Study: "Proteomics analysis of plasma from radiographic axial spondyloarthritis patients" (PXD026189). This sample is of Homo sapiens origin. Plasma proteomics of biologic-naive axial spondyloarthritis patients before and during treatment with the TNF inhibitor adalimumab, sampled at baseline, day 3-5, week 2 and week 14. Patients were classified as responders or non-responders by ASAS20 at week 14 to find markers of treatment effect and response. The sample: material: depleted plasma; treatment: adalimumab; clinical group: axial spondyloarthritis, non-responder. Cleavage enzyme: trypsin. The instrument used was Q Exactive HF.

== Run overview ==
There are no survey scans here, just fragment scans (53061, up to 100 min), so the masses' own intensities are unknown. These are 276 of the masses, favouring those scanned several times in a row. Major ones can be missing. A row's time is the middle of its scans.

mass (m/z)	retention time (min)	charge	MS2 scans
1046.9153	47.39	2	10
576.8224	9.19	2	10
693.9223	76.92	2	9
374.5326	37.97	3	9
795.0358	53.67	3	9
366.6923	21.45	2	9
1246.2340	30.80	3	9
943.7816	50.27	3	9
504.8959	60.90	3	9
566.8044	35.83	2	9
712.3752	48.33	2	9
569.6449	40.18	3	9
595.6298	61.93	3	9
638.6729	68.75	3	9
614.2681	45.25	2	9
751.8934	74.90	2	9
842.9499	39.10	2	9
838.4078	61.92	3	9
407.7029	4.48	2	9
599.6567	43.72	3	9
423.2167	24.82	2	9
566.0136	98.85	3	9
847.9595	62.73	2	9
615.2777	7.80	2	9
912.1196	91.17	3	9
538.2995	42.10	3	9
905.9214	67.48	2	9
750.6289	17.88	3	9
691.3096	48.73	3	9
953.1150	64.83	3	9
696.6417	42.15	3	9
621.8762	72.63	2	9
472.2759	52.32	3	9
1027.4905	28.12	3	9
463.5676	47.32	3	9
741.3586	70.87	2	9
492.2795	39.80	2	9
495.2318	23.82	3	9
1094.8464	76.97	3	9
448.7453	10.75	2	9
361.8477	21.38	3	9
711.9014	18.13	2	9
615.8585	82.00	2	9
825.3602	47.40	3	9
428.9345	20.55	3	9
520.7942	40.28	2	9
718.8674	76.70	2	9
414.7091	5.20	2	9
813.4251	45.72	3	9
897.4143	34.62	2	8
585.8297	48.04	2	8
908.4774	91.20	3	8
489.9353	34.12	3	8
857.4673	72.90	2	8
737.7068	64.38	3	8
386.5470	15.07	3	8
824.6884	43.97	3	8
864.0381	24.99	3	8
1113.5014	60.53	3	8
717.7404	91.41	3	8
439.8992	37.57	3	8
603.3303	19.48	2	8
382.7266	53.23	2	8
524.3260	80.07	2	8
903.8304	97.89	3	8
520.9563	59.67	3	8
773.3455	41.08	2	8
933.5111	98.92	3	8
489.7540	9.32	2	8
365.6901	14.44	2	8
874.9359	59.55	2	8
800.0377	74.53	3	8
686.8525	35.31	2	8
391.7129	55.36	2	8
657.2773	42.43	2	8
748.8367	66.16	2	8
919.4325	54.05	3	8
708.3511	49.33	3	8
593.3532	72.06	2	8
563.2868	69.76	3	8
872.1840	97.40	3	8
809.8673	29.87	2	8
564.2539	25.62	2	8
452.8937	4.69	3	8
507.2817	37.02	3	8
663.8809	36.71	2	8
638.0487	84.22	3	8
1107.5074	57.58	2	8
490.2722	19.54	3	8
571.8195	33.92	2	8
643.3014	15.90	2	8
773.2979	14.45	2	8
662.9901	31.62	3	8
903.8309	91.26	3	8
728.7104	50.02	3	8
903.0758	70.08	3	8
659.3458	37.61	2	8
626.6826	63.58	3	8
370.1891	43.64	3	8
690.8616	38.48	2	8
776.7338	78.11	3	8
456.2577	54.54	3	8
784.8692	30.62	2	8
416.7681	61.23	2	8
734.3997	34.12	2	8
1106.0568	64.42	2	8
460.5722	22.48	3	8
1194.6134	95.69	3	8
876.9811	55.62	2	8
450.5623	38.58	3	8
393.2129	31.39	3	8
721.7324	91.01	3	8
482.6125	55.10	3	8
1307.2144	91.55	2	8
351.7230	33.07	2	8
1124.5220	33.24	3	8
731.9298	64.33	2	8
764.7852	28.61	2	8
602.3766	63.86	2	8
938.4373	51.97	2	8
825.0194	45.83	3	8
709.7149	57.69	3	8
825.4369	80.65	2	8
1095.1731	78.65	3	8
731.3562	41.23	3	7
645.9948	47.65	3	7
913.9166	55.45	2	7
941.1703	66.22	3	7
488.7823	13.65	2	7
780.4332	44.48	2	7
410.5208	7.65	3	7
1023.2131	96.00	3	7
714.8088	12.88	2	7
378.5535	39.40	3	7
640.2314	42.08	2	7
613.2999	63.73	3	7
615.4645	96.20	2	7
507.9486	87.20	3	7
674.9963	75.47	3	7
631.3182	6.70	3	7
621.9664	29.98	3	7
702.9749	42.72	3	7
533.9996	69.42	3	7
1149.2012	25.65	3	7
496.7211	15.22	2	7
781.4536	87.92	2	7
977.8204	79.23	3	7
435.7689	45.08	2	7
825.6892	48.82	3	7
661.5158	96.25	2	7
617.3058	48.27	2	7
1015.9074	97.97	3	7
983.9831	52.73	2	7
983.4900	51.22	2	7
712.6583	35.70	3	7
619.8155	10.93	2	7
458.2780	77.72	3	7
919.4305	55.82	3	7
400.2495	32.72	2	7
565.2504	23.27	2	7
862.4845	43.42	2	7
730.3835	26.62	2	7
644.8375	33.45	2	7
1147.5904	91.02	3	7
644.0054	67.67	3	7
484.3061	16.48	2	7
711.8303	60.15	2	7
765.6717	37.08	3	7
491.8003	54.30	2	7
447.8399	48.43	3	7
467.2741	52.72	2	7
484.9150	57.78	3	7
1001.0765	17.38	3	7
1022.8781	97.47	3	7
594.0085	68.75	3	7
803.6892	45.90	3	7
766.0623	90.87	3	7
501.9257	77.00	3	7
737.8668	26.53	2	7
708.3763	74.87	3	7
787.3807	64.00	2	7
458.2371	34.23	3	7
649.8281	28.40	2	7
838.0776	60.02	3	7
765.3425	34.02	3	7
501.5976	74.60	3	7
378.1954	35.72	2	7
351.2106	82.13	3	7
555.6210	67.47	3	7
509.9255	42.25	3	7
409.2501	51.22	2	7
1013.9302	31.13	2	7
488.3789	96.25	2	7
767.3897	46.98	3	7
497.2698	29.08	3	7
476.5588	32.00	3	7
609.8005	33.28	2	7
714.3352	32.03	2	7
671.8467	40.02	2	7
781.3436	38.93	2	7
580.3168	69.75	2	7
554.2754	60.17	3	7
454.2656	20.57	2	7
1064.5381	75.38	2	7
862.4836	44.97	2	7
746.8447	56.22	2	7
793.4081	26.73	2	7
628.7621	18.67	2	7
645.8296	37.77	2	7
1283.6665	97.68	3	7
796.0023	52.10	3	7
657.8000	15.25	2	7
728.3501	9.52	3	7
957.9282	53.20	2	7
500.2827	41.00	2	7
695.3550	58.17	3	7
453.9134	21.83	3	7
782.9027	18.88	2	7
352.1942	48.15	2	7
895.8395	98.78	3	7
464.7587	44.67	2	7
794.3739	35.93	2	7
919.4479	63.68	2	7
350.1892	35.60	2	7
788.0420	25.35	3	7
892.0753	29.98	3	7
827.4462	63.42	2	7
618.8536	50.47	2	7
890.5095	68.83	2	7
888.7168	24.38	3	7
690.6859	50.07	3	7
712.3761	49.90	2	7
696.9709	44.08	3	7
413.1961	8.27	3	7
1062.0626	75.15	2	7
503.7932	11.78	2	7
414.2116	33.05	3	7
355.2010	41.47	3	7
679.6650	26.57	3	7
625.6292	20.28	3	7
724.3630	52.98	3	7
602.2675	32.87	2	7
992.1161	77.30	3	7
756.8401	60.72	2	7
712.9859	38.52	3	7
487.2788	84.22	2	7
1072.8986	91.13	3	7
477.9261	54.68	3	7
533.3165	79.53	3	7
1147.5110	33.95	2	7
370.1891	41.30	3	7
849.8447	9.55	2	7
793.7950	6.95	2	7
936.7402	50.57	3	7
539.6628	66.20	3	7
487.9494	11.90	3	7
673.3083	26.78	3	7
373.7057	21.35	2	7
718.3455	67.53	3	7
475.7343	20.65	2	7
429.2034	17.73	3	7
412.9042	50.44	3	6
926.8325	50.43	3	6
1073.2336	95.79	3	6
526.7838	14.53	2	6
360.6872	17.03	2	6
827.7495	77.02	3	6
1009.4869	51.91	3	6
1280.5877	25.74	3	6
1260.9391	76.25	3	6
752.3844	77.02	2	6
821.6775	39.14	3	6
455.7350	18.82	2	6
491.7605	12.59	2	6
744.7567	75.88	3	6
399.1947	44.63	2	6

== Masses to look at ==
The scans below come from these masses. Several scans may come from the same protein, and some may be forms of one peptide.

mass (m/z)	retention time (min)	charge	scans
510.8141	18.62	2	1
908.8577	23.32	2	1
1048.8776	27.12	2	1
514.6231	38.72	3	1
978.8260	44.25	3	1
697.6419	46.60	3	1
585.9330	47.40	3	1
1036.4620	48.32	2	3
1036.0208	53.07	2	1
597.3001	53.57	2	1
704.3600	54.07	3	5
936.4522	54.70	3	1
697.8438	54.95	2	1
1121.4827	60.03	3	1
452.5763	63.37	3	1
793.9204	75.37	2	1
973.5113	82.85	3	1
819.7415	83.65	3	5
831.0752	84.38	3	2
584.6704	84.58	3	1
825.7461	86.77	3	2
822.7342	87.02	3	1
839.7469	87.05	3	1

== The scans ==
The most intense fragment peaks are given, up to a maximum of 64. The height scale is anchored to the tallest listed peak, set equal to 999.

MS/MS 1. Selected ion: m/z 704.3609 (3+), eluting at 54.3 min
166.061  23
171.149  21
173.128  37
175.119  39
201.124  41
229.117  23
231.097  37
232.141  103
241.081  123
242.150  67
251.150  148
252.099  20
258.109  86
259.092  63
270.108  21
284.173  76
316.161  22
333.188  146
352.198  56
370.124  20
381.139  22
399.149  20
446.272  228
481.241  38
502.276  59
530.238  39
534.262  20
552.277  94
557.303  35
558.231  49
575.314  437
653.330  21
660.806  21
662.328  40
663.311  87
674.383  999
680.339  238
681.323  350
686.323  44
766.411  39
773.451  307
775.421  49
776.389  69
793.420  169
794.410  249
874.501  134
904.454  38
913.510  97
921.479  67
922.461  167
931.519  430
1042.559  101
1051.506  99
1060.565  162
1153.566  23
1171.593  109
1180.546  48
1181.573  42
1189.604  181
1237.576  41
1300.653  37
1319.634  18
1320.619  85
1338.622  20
Assignment: LHTEAQIQ(deam)EEGTVVELTGR, probability 90%; LHTEAQ(deam)IQEEGTVVELTGR, probability 5%
Same sequence; the site is what is uncertain.
Source protein: Alpha-2-macroglobulin (A2M, P01023)
Peaks accounted for, assuming the first: 173.128 is internal-TV-CO, 175.119 is y1, 201.124 is internal-TV, 229.117 is internal-VE, 231.097 is internal-TE, 232.141 is y2, 241.081 is internal-Q(deam)E-H2O, 242.150 is internal-QI, 251.150 is b2, 259.092 is internal-Q(deam)E, 316.161 is y3-NH3, 333.188 is y3, 352.198 is b3, 446.272 is y4, 481.241 is b4, 534.262 is b5-H2O, 552.277 is b5, 557.303 is y5-H2O, 575.314 is y5, 660.806 is b12-H2O++, 662.328 is b6-H2O, 663.311 is b6-NH3, 674.383 is y6, 680.339 is b6, 773.451 is y7, 776.389 is b7-NH3, 793.420 is b7, 874.501 is y8, 904.454 is b8-H2O, 913.510 is y9-H2O, 922.461 is b8, 931.519 is y9, 1042.559 is y10-H2O, 1051.506 is b9, 1060.565 is y10, 1171.593 is y11-H2O, 1180.546 is b10, 1189.604 is y11, 1237.576 is b11, 1338.622 is b12

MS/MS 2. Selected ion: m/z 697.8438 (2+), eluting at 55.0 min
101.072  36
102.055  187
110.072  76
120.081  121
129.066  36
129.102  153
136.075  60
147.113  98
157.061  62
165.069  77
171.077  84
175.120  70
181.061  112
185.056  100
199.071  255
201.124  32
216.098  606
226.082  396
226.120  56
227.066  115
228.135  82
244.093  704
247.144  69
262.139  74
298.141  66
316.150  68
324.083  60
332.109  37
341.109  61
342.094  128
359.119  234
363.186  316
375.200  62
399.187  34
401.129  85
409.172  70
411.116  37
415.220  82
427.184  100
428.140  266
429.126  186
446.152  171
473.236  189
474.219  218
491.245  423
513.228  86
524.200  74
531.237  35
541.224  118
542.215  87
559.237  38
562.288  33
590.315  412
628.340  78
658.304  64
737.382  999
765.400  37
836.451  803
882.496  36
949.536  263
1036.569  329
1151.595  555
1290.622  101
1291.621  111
Assignment: NEDSLVFVQTDK, probability 99%
Source protein: Alpha-2-macroglobulin (A2M, P01023)
Peaks accounted for: 101.072 is Q immonium, 102.055 is E immonium, 120.081 is F immonium, 129.102 is y1-H2O, 147.113 is y1, 201.124 is internal-SL, 216.098 is a2, 226.082 is b2-H2O, 227.066 is b2-NH3, 228.135 is internal-VQ, 244.093 is b2, 247.144 is internal-VF, 262.139 is y2, 298.141 is internal-DSL-H2O, 316.150 is internal-DSL, 332.109 is internal-EDS, 341.109 is b3-H2O, 342.094 is b3-NH3, 359.119 is b3, 363.186 is y3, 375.200 is internal-FVQ, 415.220 is internal-DSLV, 428.140 is b4-H2O, 429.126 is b4-NH3, 446.152 is b4, 473.236 is y4-H2O, 474.219 is y4-NH3, 491.245 is y4, 531.237 is a5, 541.224 is b5-H2O, 542.215 is b5-NH3, 559.237 is b5, 590.315 is y5, 658.304 is b6, 737.382 is y6, 836.451 is y7, 949.536 is y8, 1036.569 is y9, 1151.595 is y10

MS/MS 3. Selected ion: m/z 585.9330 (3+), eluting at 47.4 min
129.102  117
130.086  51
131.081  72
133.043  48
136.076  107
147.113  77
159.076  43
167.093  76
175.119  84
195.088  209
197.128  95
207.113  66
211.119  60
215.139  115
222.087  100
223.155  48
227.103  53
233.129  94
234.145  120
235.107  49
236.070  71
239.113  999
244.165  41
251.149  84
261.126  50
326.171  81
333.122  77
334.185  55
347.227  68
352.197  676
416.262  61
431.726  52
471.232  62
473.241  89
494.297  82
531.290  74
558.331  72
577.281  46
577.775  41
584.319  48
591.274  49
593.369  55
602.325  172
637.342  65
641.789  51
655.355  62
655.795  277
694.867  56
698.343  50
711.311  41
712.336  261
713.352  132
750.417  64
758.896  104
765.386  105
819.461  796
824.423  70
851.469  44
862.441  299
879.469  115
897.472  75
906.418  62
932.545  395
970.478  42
Assignment: SFVHLEPM(ox)SHELPC(cam)G, probability 85%; anything else, probability 15%
Source protein: Alpha-2-macroglobulin (A2M, P01023)
Peaks accounted for: 133.043 is C(cam) immonium, 207.113 is a2, 235.107 is b2, 236.070 is y2, 333.122 is y3, 471.232 is b4, 584.319 is b5, 591.274 is b10++, 655.795 is b11++, 712.336 is b12++

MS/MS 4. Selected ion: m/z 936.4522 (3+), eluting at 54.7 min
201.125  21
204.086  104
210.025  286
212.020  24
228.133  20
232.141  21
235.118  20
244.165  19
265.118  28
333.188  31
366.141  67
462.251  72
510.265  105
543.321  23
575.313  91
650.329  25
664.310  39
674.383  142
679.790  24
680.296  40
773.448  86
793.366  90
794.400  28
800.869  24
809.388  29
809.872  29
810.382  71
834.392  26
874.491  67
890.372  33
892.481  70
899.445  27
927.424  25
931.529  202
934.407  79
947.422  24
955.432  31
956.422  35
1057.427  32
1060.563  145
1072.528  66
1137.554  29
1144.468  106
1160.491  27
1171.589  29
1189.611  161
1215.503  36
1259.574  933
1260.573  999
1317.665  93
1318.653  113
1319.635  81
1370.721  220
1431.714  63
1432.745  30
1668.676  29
Relative to scan 1, the neutral mass is about 696.27 Da heavier. Recurring here: scan 1's y3, y5, y6, y7, y8, y9, y10 and y11. Shifted by that mass: that scan's b2 to 947.422 (b7 here).
Assignment: EYEM(ox)KLHTEAQIQ(deam)EEGTVVELTGR, probability 65%; EYEM(ox)KLHTEAQ(deam)IQEEGTVVELTGR, probability 20%; EYEM(ox)KLHTEAQIQEEGTVVELTGR at M+1, probability 10%
Source protein: Alpha-2-macroglobulin (A2M, P01023)
Peaks accounted for, assuming the first: 232.141 is y2, 265.118 is a2, 333.188 is y3, 575.313 is y5, 674.383 is y6, 680.296 is b11-NH3++, 773.448 is y7, 800.869 is b13-H2O++, 809.872 is b13++, 810.382 is b6, 874.491 is y8, 931.529 is y9, 947.422 is b7, 1060.563 is y10, 1160.491 is b9-NH3, 1171.589 is y11-H2O, 1189.611 is y11, 1318.653 is y12, 1431.714 is y13

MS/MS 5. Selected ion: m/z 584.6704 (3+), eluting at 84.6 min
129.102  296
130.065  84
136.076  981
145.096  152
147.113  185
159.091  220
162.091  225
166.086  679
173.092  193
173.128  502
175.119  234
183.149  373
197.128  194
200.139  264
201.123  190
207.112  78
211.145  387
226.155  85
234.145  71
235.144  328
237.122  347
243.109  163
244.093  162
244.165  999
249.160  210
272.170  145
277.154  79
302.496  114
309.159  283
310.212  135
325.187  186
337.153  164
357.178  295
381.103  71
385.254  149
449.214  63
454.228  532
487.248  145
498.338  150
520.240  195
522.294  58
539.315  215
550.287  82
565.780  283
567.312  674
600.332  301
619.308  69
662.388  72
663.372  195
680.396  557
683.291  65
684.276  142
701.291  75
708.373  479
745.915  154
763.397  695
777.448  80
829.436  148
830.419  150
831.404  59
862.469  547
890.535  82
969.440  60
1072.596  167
Assignment: PLNELIPLVYIQDPK, probability 99%
Source protein: Alpha-2-macroglobulin (A2M, P01023)
Peaks accounted for: 129.102 is y1-H2O, 136.076 is Y immonium, 147.113 is y1, 183.149 is a2, 211.145 is b2, 226.155 is y2-H2O, 244.093 is internal-NE, 244.165 is y2, 249.160 is internal-YI-CO, 277.154 is internal-YI, 310.212 is internal-PLV, 325.187 is b3, 357.178 is internal-LNE, 454.228 is b4, 487.248 is y4, 520.240 is internal-YIQD, 539.315 is a5, 550.287 is b5-NH3, 567.312 is b5, 600.332 is y5, 662.388 is b6-H2O, 663.372 is b6-NH3, 680.396 is b6, 763.397 is y6, 777.448 is b7, 862.469 is y7, 890.535 is b8, 1072.596 is y9

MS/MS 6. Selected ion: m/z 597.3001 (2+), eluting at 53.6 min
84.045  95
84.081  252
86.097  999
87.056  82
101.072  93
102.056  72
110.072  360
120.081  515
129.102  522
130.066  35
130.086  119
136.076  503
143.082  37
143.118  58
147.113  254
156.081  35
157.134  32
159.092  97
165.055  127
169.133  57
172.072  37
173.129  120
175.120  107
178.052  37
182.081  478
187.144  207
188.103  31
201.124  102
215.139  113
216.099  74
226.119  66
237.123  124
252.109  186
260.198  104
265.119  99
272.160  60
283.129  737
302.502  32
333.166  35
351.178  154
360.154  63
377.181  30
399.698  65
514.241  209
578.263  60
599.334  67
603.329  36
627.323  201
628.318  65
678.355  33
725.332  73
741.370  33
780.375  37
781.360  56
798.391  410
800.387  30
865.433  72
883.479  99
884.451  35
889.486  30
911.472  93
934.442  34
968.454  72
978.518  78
Assignment: HNVYINGITY, probability 99%
Source protein: Alpha-2-macroglobulin (A2M, P01023)
Peaks accounted for: 86.097 is L/I immonium, 87.056 is N immonium, 110.072 is H immonium, 136.076 is Y immonium, 172.072 is internal-NG, 182.081 is y1, 187.144 is internal-IT-CO, 215.139 is internal-IT, 252.109 is b2, 265.119 is y2-H2O, 272.160 is internal-GIT, 283.129 is y2, 333.166 is b3-H2O, 351.178 is b3, 377.181 is internal-NVY, 399.698 is b7++, 514.241 is b4, 599.334 is a5, 627.323 is b5, 741.370 is b6, 780.375 is b7-H2O, 781.360 is b7-NH3, 798.391 is b7, 883.479 is a8, 911.472 is b8

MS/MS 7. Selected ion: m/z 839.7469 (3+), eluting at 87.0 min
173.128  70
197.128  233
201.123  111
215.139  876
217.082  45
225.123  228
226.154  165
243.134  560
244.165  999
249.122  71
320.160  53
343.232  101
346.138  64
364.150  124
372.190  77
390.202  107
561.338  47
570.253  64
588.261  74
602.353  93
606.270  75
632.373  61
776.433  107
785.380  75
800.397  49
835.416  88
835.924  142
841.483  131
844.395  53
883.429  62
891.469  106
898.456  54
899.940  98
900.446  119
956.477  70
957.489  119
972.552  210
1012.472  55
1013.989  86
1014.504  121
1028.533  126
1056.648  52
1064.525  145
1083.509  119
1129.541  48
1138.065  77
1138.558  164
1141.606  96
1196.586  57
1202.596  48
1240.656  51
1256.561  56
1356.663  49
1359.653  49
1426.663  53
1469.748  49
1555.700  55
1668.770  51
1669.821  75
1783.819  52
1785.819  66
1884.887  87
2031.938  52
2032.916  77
Assignment: (ac)-SLFTDLEAENDVLHC(cam)VAFAVPK, probability 85%; anything else, probability 15%
Source protein: Alpha-2-macroglobulin (A2M, P01023)
Peaks accounted for: 197.128 is internal-VP, 215.139 is a2, 217.082 is internal-TD, 225.123 is b2-H2O, 226.154 is y2-H2O, 243.134 is b2, 244.165 is y2, 249.122 is internal-FT, 343.232 is y3, 346.138 is internal-FTD-H2O, 364.150 is internal-FTD, 372.190 is b3-H2O, 390.202 is b3, 561.338 is y5, 588.261 is b5-H2O, 606.270 is b5, 632.373 is y6, 835.416 is y15++, 835.924 is y15++ 13C, 891.469 is y8, 899.940 is y16++, 900.446 is y16++ 13C, 956.477 is y17++, 1013.989 is y18++, 1028.533 is y9, 1064.525 is y19++, 1129.541 is y20-NH3++, 1138.065 is y20++, 1138.558 is y20++ 13C, 1141.606 is y10, 1240.656 is y11, 1469.748 is y13, 1669.821 is y15

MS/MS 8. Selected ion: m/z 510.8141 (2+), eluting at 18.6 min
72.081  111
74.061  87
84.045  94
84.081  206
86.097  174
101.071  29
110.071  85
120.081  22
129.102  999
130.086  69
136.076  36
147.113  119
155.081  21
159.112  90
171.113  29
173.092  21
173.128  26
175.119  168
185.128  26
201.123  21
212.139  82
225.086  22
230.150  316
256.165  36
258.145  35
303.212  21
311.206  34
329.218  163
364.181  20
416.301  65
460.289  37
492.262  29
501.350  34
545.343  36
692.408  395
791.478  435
Assignment: TKVFQ(deam)LKR, probability 99%
Source protein: Alpha-2-macroglobulin (A2M, P01023)
Peaks accounted for: 72.081 is V immonium, 74.061 is a1, 84.081 is K-NH3 immonium, 86.097 is L/I immonium, 120.081 is F immonium, 175.119 is y1, 212.139 is b2-H2O, 230.150 is b2, 303.212 is y2, 311.206 is b3-H2O, 329.218 is b3, 416.301 is y3, 460.289 is y7++, 545.343 is y4, 692.408 is y5, 791.478 is y6

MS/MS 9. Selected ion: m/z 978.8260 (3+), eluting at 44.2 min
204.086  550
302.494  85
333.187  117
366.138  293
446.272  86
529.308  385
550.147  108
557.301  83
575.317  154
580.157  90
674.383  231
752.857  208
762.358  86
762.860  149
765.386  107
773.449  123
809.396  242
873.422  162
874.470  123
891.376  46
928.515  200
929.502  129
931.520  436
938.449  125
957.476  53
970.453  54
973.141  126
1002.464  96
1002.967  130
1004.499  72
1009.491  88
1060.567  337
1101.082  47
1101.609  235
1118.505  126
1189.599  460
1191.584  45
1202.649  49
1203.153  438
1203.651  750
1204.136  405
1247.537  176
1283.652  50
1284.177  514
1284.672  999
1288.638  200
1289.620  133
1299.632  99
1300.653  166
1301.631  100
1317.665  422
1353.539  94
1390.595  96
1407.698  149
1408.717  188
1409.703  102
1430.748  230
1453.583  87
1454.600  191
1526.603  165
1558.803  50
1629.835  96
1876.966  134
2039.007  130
Compared with scan 1, this peptide measures about 823.40 Da heavier. Shared peaks include that scan's y3, y4, y5, y6, y7, y9, y10 and y11.
Assignment: KEYEM(ox)KLHTEAQIQEEGTVVELTGR, probability 99%
Source protein: Alpha-2-macroglobulin (A2M, P01023)
Peaks accounted for: 333.187 is y3, 446.272 is y4, 557.301 is y5-H2O, 575.317 is y5, 674.383 is y6, 752.857 is b12++, 773.449 is y7, 809.396 is b13++, 873.422 is b14++, 874.470 is b7-CH4SO, 931.520 is y9, 938.449 is b7, 973.141 is precursor-NH3+++, 1002.464 is b16++, 1002.967 is b16++ 13C, 1060.567 is y10, 1189.599 is y11, 1299.632 is y12-H2O, 1300.653 is y12-NH3, 1301.631 is b22++, 1317.665 is y12, 1430.748 is y13, 1558.803 is y14, 1629.835 is y15

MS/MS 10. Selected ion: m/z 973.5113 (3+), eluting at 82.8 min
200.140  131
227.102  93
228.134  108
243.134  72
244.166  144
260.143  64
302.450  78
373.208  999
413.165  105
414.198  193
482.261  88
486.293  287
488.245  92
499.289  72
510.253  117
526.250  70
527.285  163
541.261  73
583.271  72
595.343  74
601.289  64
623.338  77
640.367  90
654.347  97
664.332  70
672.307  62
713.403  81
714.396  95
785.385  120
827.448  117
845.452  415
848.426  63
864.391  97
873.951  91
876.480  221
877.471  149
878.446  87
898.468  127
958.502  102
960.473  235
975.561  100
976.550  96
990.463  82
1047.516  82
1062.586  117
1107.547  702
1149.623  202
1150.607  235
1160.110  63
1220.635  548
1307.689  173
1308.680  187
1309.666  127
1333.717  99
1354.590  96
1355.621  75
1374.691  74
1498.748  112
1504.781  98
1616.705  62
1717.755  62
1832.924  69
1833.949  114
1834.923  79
Assignment: AVDQ(deam)SVLLMKPDAELSASSVYNLLPEK, probability 50%; anything else, probability 50%
Source protein: Alpha-2-macroglobulin (A2M, P01023), if the peptide is right
Peaks accounted for: 200.140 is internal-NL-CO, 227.102 is internal-PE, 228.134 is internal-NL, 243.134 is internal-EL, 260.143 is internal-MK, 373.208 is y3, 413.165 is internal-PDAE, 486.293 is y4, 526.250 is internal-PDAEL, 583.271 is b6-H2O, 601.289 is b6, 654.347 is y12++, 827.448 is b8, 876.480 is y7, 958.502 is b9, 975.561 is y8, 1062.586 is y9, 1149.623 is y10, 1150.607 is y21-H2O++, 1220.635 is y11, 1307.689 is y12, 1308.680 is y24-NH3++, 1374.691 is y25++, 1498.748 is b14, 1832.924 is y17

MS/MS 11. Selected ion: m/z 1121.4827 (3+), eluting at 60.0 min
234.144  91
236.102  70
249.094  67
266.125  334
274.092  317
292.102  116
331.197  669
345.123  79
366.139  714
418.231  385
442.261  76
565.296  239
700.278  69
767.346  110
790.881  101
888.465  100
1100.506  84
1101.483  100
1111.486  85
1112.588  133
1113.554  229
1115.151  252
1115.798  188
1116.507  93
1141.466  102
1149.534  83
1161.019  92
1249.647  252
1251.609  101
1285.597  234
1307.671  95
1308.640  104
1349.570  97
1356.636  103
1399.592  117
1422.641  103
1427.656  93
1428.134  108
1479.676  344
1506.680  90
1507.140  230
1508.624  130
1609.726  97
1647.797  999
Assignment: SPC(cam)YGYQWVSEEHEEAHHTAYLVFSPSK, carrying an aluminium ion in place of three protons (+23.958 Da) at an undetermined site, probability 40%; anything else, probability 60%
Source protein: Alpha-2-macroglobulin (A2M, P01023), if the peptide is right
Peaks accounted for: 234.144 is y2, 331.197 is y3, 345.123 is b3, 418.231 is y4, 565.296 is y5, 1111.486 is y19++, 1112.588 is y10, 1115.798 is precursor-NH3+++, 1141.466 is b9, 1161.019 is y20++, 1249.647 is y11, 1399.592 is b23++, 1428.134 is y24++

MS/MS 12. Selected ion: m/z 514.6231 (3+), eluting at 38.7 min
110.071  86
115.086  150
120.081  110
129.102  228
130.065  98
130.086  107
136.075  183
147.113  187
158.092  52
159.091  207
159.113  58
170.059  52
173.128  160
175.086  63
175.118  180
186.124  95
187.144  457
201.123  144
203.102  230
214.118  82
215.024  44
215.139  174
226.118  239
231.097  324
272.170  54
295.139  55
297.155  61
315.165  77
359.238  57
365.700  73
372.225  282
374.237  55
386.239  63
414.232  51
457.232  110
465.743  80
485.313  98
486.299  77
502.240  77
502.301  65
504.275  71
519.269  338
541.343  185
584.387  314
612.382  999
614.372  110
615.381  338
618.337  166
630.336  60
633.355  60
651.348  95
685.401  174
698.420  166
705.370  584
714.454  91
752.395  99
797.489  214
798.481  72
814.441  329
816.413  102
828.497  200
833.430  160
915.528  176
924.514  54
Assignment: LRVTAAPQSVC(cam)ALR, probability 99%
Source protein: Alpha-2-macroglobulin (A2M, P01023)
Peaks accounted for: 158.092 is y1-NH3, 175.118 is y1, 297.155 is internal-APQ, 315.165 is internal-QSV, 359.238 is y3, 457.232 is y8-NH3++, 465.743 is y8++, 502.240 is y4-NH3, 519.269 is y4, 541.343 is b5, 584.387 is a6, 612.382 is b6, 618.337 is y5, 705.370 is y6, 833.430 is y7

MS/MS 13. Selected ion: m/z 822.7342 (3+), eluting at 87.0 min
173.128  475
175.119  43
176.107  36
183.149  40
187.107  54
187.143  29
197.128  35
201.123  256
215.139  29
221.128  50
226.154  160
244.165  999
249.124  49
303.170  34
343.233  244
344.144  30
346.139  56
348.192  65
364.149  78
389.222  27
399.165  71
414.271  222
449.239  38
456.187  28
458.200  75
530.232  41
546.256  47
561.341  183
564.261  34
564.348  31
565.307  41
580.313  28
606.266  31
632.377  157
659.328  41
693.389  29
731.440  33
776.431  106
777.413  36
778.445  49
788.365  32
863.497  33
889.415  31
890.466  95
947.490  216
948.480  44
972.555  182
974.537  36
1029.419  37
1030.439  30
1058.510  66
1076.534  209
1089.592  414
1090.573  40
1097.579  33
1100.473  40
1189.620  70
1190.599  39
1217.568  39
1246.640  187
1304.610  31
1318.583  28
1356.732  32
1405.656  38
Assignment: SLFTDLEAENDVLHC(triox)VAFAVPK, probability 35%; anything else, probability 65%
Source protein: Alpha-2-macroglobulin (A2M, P01023), if the peptide is right
Peaks accounted for: 173.128 is a2, 197.128 is internal-VP, 201.123 is b2, 221.128 is internal-FT-CO, 226.154 is y2-H2O, 244.165 is y2, 249.124 is internal-FT, 343.233 is y3, 346.139 is internal-FTD-H2O, 348.192 is b3, 364.149 is internal-FTD, 414.271 is y4, 449.239 is b4, 546.256 is b5-H2O, 561.341 is y5, 564.261 is b5, 632.377 is y6, 731.440 is y7

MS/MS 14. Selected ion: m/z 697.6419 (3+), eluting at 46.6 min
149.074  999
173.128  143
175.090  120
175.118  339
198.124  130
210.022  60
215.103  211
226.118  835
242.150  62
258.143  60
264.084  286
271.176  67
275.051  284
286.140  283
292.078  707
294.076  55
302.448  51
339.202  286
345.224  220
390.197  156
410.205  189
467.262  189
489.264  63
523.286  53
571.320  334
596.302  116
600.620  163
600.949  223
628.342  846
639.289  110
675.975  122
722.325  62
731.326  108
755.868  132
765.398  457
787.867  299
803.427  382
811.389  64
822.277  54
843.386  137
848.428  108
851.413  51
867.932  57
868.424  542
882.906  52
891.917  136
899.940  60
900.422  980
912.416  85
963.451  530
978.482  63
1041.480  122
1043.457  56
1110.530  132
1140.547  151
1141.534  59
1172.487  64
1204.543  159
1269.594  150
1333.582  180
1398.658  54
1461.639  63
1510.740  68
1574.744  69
Assignment: MC(cam)PQLQQ(deam)YEM(ox)HGPEGLR, probability 90%; MC(cam)PQLQ(deam)QYEM(ox)HGPEGLR, probability 5%
Same sequence; the site is what is uncertain.
Source protein: Alpha-2-macroglobulin (A2M, P01023)
Peaks accounted for, assuming the first: 175.118 is y1, 198.124 is internal-PQ-CO, 226.118 is internal-PQ, 242.150 is internal-QL, 264.084 is a2, 271.176 is y2-NH3, 292.078 is b2, 339.202 is internal-PQL, 345.224 is y3, 467.262 is internal-PQLQ, 571.320 is y5, 596.302 is internal-PQLQQ(deam), 600.620 is y15+++, 600.949 is y15+++ 13C, 628.342 is y6, 722.325 is y12-H2O++, 731.326 is y12++, 755.868 is y13-CH4SO++, 765.398 is y7, 787.867 is y13++, 843.386 is y14-NH3++, 868.424 is y15-CH4SO++, 891.917 is y15-NH3++, 900.422 is y15++, 1041.480 is y9, 1140.547 is y10-CH4SO, 1204.543 is y10, 1269.594 is y11-CH4SO, 1333.582 is y11, 1461.639 is y12, 1574.744 is y13

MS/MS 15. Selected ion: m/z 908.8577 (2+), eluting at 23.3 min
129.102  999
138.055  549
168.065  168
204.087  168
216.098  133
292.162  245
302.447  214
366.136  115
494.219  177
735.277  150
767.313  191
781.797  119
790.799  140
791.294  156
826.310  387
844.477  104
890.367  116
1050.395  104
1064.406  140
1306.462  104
Assignment: KYSDASDC(cam)HGEDSQAF, probability 90%
Source protein: Alpha-2-macroglobulin (A2M, P01023)
Peaks accounted for: 292.162 is b2, 494.219 is b4, 735.277 is y7-H2O, 767.313 is b7, 781.797 is b14-H2O++, 790.799 is b14++, 791.294 is b14++ 13C, 826.310 is b15++, 890.367 is y8, 1050.395 is y9, 1064.406 is b9, 1306.462 is y12-NH3

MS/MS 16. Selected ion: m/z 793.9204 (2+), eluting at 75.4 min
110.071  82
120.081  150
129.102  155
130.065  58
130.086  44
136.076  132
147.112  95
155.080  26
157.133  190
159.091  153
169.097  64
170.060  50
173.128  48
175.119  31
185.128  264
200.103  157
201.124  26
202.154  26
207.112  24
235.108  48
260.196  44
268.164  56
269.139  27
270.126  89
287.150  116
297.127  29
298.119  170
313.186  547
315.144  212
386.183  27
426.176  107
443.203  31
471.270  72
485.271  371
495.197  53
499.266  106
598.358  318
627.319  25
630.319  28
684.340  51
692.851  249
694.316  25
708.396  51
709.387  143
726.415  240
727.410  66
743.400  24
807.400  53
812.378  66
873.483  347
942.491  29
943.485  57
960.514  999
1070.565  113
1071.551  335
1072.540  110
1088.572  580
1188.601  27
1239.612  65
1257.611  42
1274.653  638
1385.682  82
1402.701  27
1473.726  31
Assignment: IAQWQSFQLE(-h2o)GGLK, probability 85%; anything else, probability 15%
Source protein: Alpha-2-macroglobulin (A2M, P01023)
Peaks accounted for: 120.081 is F immonium, 129.102 is y1-H2O, 130.086 is y1-NH3, 147.112 is y1, 157.133 is a2, 159.091 is W immonium, 185.128 is b2, 200.103 is internal-AQ, 207.112 is internal-SF-CO, 235.108 is internal-SF, 260.196 is y2, 287.150 is internal-QW-CO, 313.186 is b3, 315.144 is internal-QW, 386.183 is internal-AQW, 443.203 is internal-QWQ, 471.270 is a4, 485.271 is y5, 499.266 is b4, 598.358 is y6, 627.319 is b5, 692.851 is y12-H2O++, 708.396 is y7-H2O, 709.387 is y7-NH3, 726.415 is y7, 873.483 is y8, 943.485 is y9-NH3, 960.514 is y9, 1070.565 is y10-H2O, 1071.551 is y10-NH3, 1088.572 is y10, 1257.611 is y11-NH3, 1274.653 is y11, 1385.682 is y12-NH3, 1402.701 is y12

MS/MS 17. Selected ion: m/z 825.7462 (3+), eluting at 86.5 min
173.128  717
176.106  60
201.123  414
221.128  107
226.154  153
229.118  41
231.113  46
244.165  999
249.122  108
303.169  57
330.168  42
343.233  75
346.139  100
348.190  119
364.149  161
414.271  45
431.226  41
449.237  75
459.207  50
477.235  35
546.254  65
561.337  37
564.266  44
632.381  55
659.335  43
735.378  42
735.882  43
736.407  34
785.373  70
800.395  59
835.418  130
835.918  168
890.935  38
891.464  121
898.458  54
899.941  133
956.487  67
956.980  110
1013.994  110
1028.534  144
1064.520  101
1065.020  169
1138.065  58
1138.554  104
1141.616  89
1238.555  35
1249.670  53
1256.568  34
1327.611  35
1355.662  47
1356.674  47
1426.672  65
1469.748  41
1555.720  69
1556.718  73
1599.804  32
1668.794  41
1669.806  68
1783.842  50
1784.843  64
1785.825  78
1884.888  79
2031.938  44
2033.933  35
Compared with scan 7, this peptide measures about 42.00 Da lighter. The peaks in common include scan 7's y10, y13, y15++, y16++, y17++, y18++, y19++ and y20++. Moved by the same mass: that scan's b3 to 348.190, b5 to 564.266.
Assignment: SLFTDLEAENDVLHC(cam)VAFAVPK, probability 99%
Source protein: Alpha-2-macroglobulin (A2M, P01023)
Peaks accounted for: 173.128 is a2, 201.123 is b2, 221.128 is internal-FT-CO, 226.154 is y2-H2O, 229.118 is internal-DL, 231.113 is internal-FT-H2O, 244.165 is y2, 249.122 is internal-FT, 343.233 is y3, 346.139 is internal-FTD-H2O, 348.190 is b3, 364.149 is internal-FTD, 414.271 is y4, 431.226 is b4-H2O, 449.237 is b4, 459.207 is internal-TDLE, 477.235 is internal-LFTD, 546.254 is b5-H2O, 561.337 is y5, 564.266 is b5, 632.381 is y6, 659.335 is b6-H2O, 735.378 is y13++, 735.882 is y13++ 13C, 835.418 is y15++, 835.918 is y15++ 13C, 890.935 is y16-H2O++, 891.464 is y8, 899.941 is y16++, 956.487 is y17++, 956.980 is y17++ 13C, 1013.994 is y18++, 1028.534 is y9, 1064.520 is y19++, 1065.020 is y19++ 13C, 1138.065 is y20++, 1141.616 is y10, 1469.748 is y13

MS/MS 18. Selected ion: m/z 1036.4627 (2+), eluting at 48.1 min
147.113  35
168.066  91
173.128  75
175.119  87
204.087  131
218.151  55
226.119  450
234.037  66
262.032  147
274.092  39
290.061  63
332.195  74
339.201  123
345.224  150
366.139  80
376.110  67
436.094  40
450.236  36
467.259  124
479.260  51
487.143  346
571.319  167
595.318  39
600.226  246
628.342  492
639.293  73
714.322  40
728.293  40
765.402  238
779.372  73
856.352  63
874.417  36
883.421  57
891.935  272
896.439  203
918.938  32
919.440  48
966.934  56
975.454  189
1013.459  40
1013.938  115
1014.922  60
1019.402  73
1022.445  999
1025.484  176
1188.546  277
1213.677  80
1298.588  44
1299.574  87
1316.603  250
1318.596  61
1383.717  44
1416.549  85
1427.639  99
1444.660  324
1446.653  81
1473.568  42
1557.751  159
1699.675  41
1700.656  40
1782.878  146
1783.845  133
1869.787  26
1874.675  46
Assignment: unassigned

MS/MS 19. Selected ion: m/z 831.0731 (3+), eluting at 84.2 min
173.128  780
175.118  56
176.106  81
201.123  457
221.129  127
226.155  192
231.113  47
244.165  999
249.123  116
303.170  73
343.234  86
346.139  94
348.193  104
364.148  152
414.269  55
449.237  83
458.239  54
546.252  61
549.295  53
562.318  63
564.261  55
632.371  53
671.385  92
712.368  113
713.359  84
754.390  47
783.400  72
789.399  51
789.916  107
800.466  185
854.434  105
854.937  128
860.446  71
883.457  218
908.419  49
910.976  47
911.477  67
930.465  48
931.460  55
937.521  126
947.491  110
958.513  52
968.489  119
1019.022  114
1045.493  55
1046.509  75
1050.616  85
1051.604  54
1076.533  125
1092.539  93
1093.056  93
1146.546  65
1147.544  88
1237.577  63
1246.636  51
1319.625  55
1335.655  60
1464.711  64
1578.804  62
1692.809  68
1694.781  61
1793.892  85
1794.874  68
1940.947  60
Assignment: SLFTDLEAENDVLH(ox)C(cam)VAFAVPK, probability 35%; anything else, probability 65%
Source protein: Alpha-2-macroglobulin (A2M, P01023), if the peptide is right
Peaks accounted for: 173.128 is a2, 201.123 is b2, 226.155 is y2-H2O, 244.165 is y2, 343.234 is y3, 346.139 is internal-FTD-H2O, 348.193 is b3, 364.148 is internal-FTD, 414.269 is y4, 449.237 is b4, 546.252 is b5-H2O, 564.261 is b5, 632.371 is y6

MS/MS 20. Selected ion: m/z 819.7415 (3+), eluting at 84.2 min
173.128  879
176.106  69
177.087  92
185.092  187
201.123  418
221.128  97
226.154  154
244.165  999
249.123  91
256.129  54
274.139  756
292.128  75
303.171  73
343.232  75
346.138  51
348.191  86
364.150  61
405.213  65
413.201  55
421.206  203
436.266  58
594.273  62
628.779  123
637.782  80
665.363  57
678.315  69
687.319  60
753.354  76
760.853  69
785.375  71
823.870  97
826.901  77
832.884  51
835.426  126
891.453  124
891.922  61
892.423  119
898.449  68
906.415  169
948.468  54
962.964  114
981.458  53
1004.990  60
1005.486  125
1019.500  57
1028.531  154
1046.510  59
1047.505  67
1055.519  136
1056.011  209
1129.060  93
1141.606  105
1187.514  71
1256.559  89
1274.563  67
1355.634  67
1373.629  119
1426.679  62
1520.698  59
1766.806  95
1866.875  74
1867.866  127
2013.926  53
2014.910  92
Assignment: SLFTD(-h2o)LEAENDVLHC(cam)VAFAVPK, probability 20%; SLFTDLE(-h2o)AENDVLHC(cam)VAFAVPK, probability 15%; anything else, probability 65%
Same sequence; the site is what is uncertain.
Source protein: Alpha-2-macroglobulin (A2M, P01023), if the peptide is right
Peaks accounted for, assuming the first: 173.128 is a2, 201.123 is b2, 226.154 is y2-H2O, 244.165 is y2, 343.232 is y3, 346.138 is internal-FTD(-h2o), 348.191 is b3, 826.901 is y15-NH3++, 835.426 is y15++, 1004.990 is y18++, 1005.486 is y18++ 13C, 1028.531 is y9, 1046.510 is y19-H2O++, 1055.519 is y19++, 1129.060 is y20++, 1141.606 is y10

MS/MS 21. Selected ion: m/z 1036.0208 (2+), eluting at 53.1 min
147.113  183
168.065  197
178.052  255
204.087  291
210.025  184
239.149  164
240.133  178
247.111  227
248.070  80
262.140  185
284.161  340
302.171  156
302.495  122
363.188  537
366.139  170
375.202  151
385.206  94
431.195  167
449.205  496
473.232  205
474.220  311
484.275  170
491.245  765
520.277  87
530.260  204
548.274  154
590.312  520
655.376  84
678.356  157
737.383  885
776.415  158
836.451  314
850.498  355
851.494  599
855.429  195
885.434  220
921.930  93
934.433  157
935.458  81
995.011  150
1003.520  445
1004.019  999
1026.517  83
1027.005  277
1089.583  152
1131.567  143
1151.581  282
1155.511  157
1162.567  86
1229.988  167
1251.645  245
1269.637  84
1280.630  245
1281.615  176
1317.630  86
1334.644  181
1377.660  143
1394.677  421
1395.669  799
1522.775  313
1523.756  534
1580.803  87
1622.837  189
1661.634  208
Relative to scan 2, this peptide measures about 676.35 Da heavier. The peaks in common include scan 2's y1, y2, y3, y4, y5, y6 and y7. Moved by the same mass: scan 2's b6 to 1334.644 (b12 here).
Assignment: TTVM(ox)VKN(deam)EDSLVFVQTDK, probability 90%
Source protein: Alpha-2-macroglobulin (A2M, P01023)
Peaks accounted for: 147.113 is y1, 247.111 is internal-VM(ox), 262.140 is y2, 284.161 is b3-H2O, 302.171 is b3, 363.188 is y3, 375.202 is internal-FVQ, 385.206 is b4-CH4SO, 431.195 is b4-H2O, 449.205 is b4, 473.232 is y4-H2O, 474.220 is y4-NH3, 484.275 is b5-CH4SO, 491.245 is y4, 520.277 is a5, 530.260 is b5-H2O, 548.274 is b5, 590.312 is y5, 737.383 is y6, 836.451 is y7, 885.434 is y15++, 1004.019 is precursor-CH4SO++, 1027.005 is precursor-H2O++, 1280.630 is y11, 1317.630 is b12-NH3, 1334.644 is b12, 1377.660 is y12-H2O, 1395.669 is y12, 1523.756 is y13, 1622.837 is y14

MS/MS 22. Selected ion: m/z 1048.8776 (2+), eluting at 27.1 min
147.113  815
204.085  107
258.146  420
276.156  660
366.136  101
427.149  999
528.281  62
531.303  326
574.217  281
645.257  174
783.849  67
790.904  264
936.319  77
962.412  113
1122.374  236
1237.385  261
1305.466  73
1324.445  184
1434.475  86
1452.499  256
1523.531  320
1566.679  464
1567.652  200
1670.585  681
Assignment: YSDASDC(cam)HGEDSQAFC(triox)EK, probability 90%
Source protein: Alpha-2-macroglobulin (A2M, P01023)
Peaks accounted for: 147.113 is y1, 258.146 is y2-H2O, 276.156 is y2, 366.136 is b3, 427.149 is y3, 574.217 is y4, 645.257 is y5, 936.319 is b8, 1122.374 is b10, 1324.445 is b12, 1434.475 is b13-H2O, 1452.499 is b13, 1523.531 is b14, 1670.585 is b15

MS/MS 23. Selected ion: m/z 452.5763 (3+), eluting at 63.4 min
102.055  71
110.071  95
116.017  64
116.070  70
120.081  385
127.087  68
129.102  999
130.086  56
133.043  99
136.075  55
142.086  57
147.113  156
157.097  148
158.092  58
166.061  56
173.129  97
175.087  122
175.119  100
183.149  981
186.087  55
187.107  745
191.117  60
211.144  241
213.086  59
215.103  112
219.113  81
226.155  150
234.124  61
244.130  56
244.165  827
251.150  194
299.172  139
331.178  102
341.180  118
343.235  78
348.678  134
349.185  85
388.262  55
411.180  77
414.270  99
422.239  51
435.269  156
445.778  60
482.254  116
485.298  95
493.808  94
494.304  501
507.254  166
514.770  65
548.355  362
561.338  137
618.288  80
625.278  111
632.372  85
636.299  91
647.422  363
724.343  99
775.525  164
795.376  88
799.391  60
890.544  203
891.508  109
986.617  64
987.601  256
Relative to scan 17, the neutral mass is about 1119.51 Da lighter. The peaks in common include scan 17's y2, y3, y4, y5 and y6.
Assignment: DVLHC(cam)VAFAVPK, probability 99%
Source protein: Alpha-2-macroglobulin (A2M, P01023)
Peaks accounted for: 110.071 is H immonium, 120.081 is F immonium, 129.102 is y1-H2O, 130.086 is y1-NH3, 133.043 is C(cam) immonium, 147.113 is y1, 187.107 is a2, 215.103 is b2, 226.155 is y2-H2O, 244.165 is y2, 343.235 is y3, 411.180 is internal-LHC(cam), 414.270 is y4, 514.770 is y9++, 561.338 is y5, 625.278 is b5, 632.372 is y6, 724.343 is b6, 795.376 is b7

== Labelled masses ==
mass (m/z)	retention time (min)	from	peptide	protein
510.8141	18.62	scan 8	TKVFQ(deam)LKR	A2M
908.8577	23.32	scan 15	KYSDASDC(cam)HGEDSQAF	A2M
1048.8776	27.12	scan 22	YSDASDC(cam)HGEDSQAFC(triox)EK	A2M
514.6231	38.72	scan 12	LRVTAAPQSVC(cam)ALR	A2M
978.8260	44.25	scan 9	KEYEM(ox)KLHTEAQIQEEGTVVELTGR	A2M
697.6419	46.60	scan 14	MC(cam)PQLQQ(deam)YEM(ox)HGPEGLR (site uncertain)	A2M
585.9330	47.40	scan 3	SFVHLEPM(ox)SHELPC(cam)G	A2M
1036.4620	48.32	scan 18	no label	-
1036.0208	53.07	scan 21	TTVM(ox)VKN(deam)EDSLVFVQTDK	A2M
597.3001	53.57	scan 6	HNVYINGITY	A2M
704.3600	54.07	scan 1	LHTEAQIQ(deam)EEGTVVELTGR (site uncertain)	A2M
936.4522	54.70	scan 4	EYEM(ox)KLHTEAQIQ(deam)EEGTVVELTGR (modification uncertain)	A2M
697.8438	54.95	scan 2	NEDSLVFVQTDK	A2M
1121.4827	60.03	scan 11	SPC(cam)YGYQWVSEEHEEAHHTAYLVFSPSK with an aluminium ion in place of three protons (+23.958 Da) (unlocalised) (only a guess)	A2M, if the peptide is right
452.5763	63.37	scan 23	DVLHC(cam)VAFAVPK	A2M
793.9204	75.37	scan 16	IAQWQSFQLE(-h2o)GGLK	A2M
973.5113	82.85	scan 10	AVDQ(deam)SVLLMKPDAELSASSVYNLLPEK (only a guess)	A2M, if the peptide is right
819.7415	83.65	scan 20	SLFTD(-h2o)LEAENDVLHC(cam)VAFAVPK (only a guess)	A2M, if the peptide is right
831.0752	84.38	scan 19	SLFTDLEAENDVLH(ox)C(cam)VAFAVPK (only a guess)	A2M, if the peptide is right
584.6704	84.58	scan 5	PLNELIPLVYIQDPK	A2M
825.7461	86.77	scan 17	SLFTDLEAENDVLHC(cam)VAFAVPK	A2M
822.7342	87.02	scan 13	SLFTDLEAENDVLHC(triox)VAFAVPK (only a guess)	A2M, if the peptide is right
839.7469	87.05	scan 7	(ac)-SLFTDLEAENDVLHC(cam)VAFAVPK	A2M

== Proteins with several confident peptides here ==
- Scans 1, 2, 3, 4, 5, 6, 7, 8, 9, 12, 14, 15, 16, 17, 21, 22 and 23: 16 peptides of Alpha-2-macroglobulin (A2M, P01023). These scans cover residues 72-93, 118-135, 157-171, 175-188, 271-289, 306-338, 457-471, 585-598, 646-655 and 688-704 of its 1474 residues. Scans 10, 11, 13, 19 and 20 may belong here too.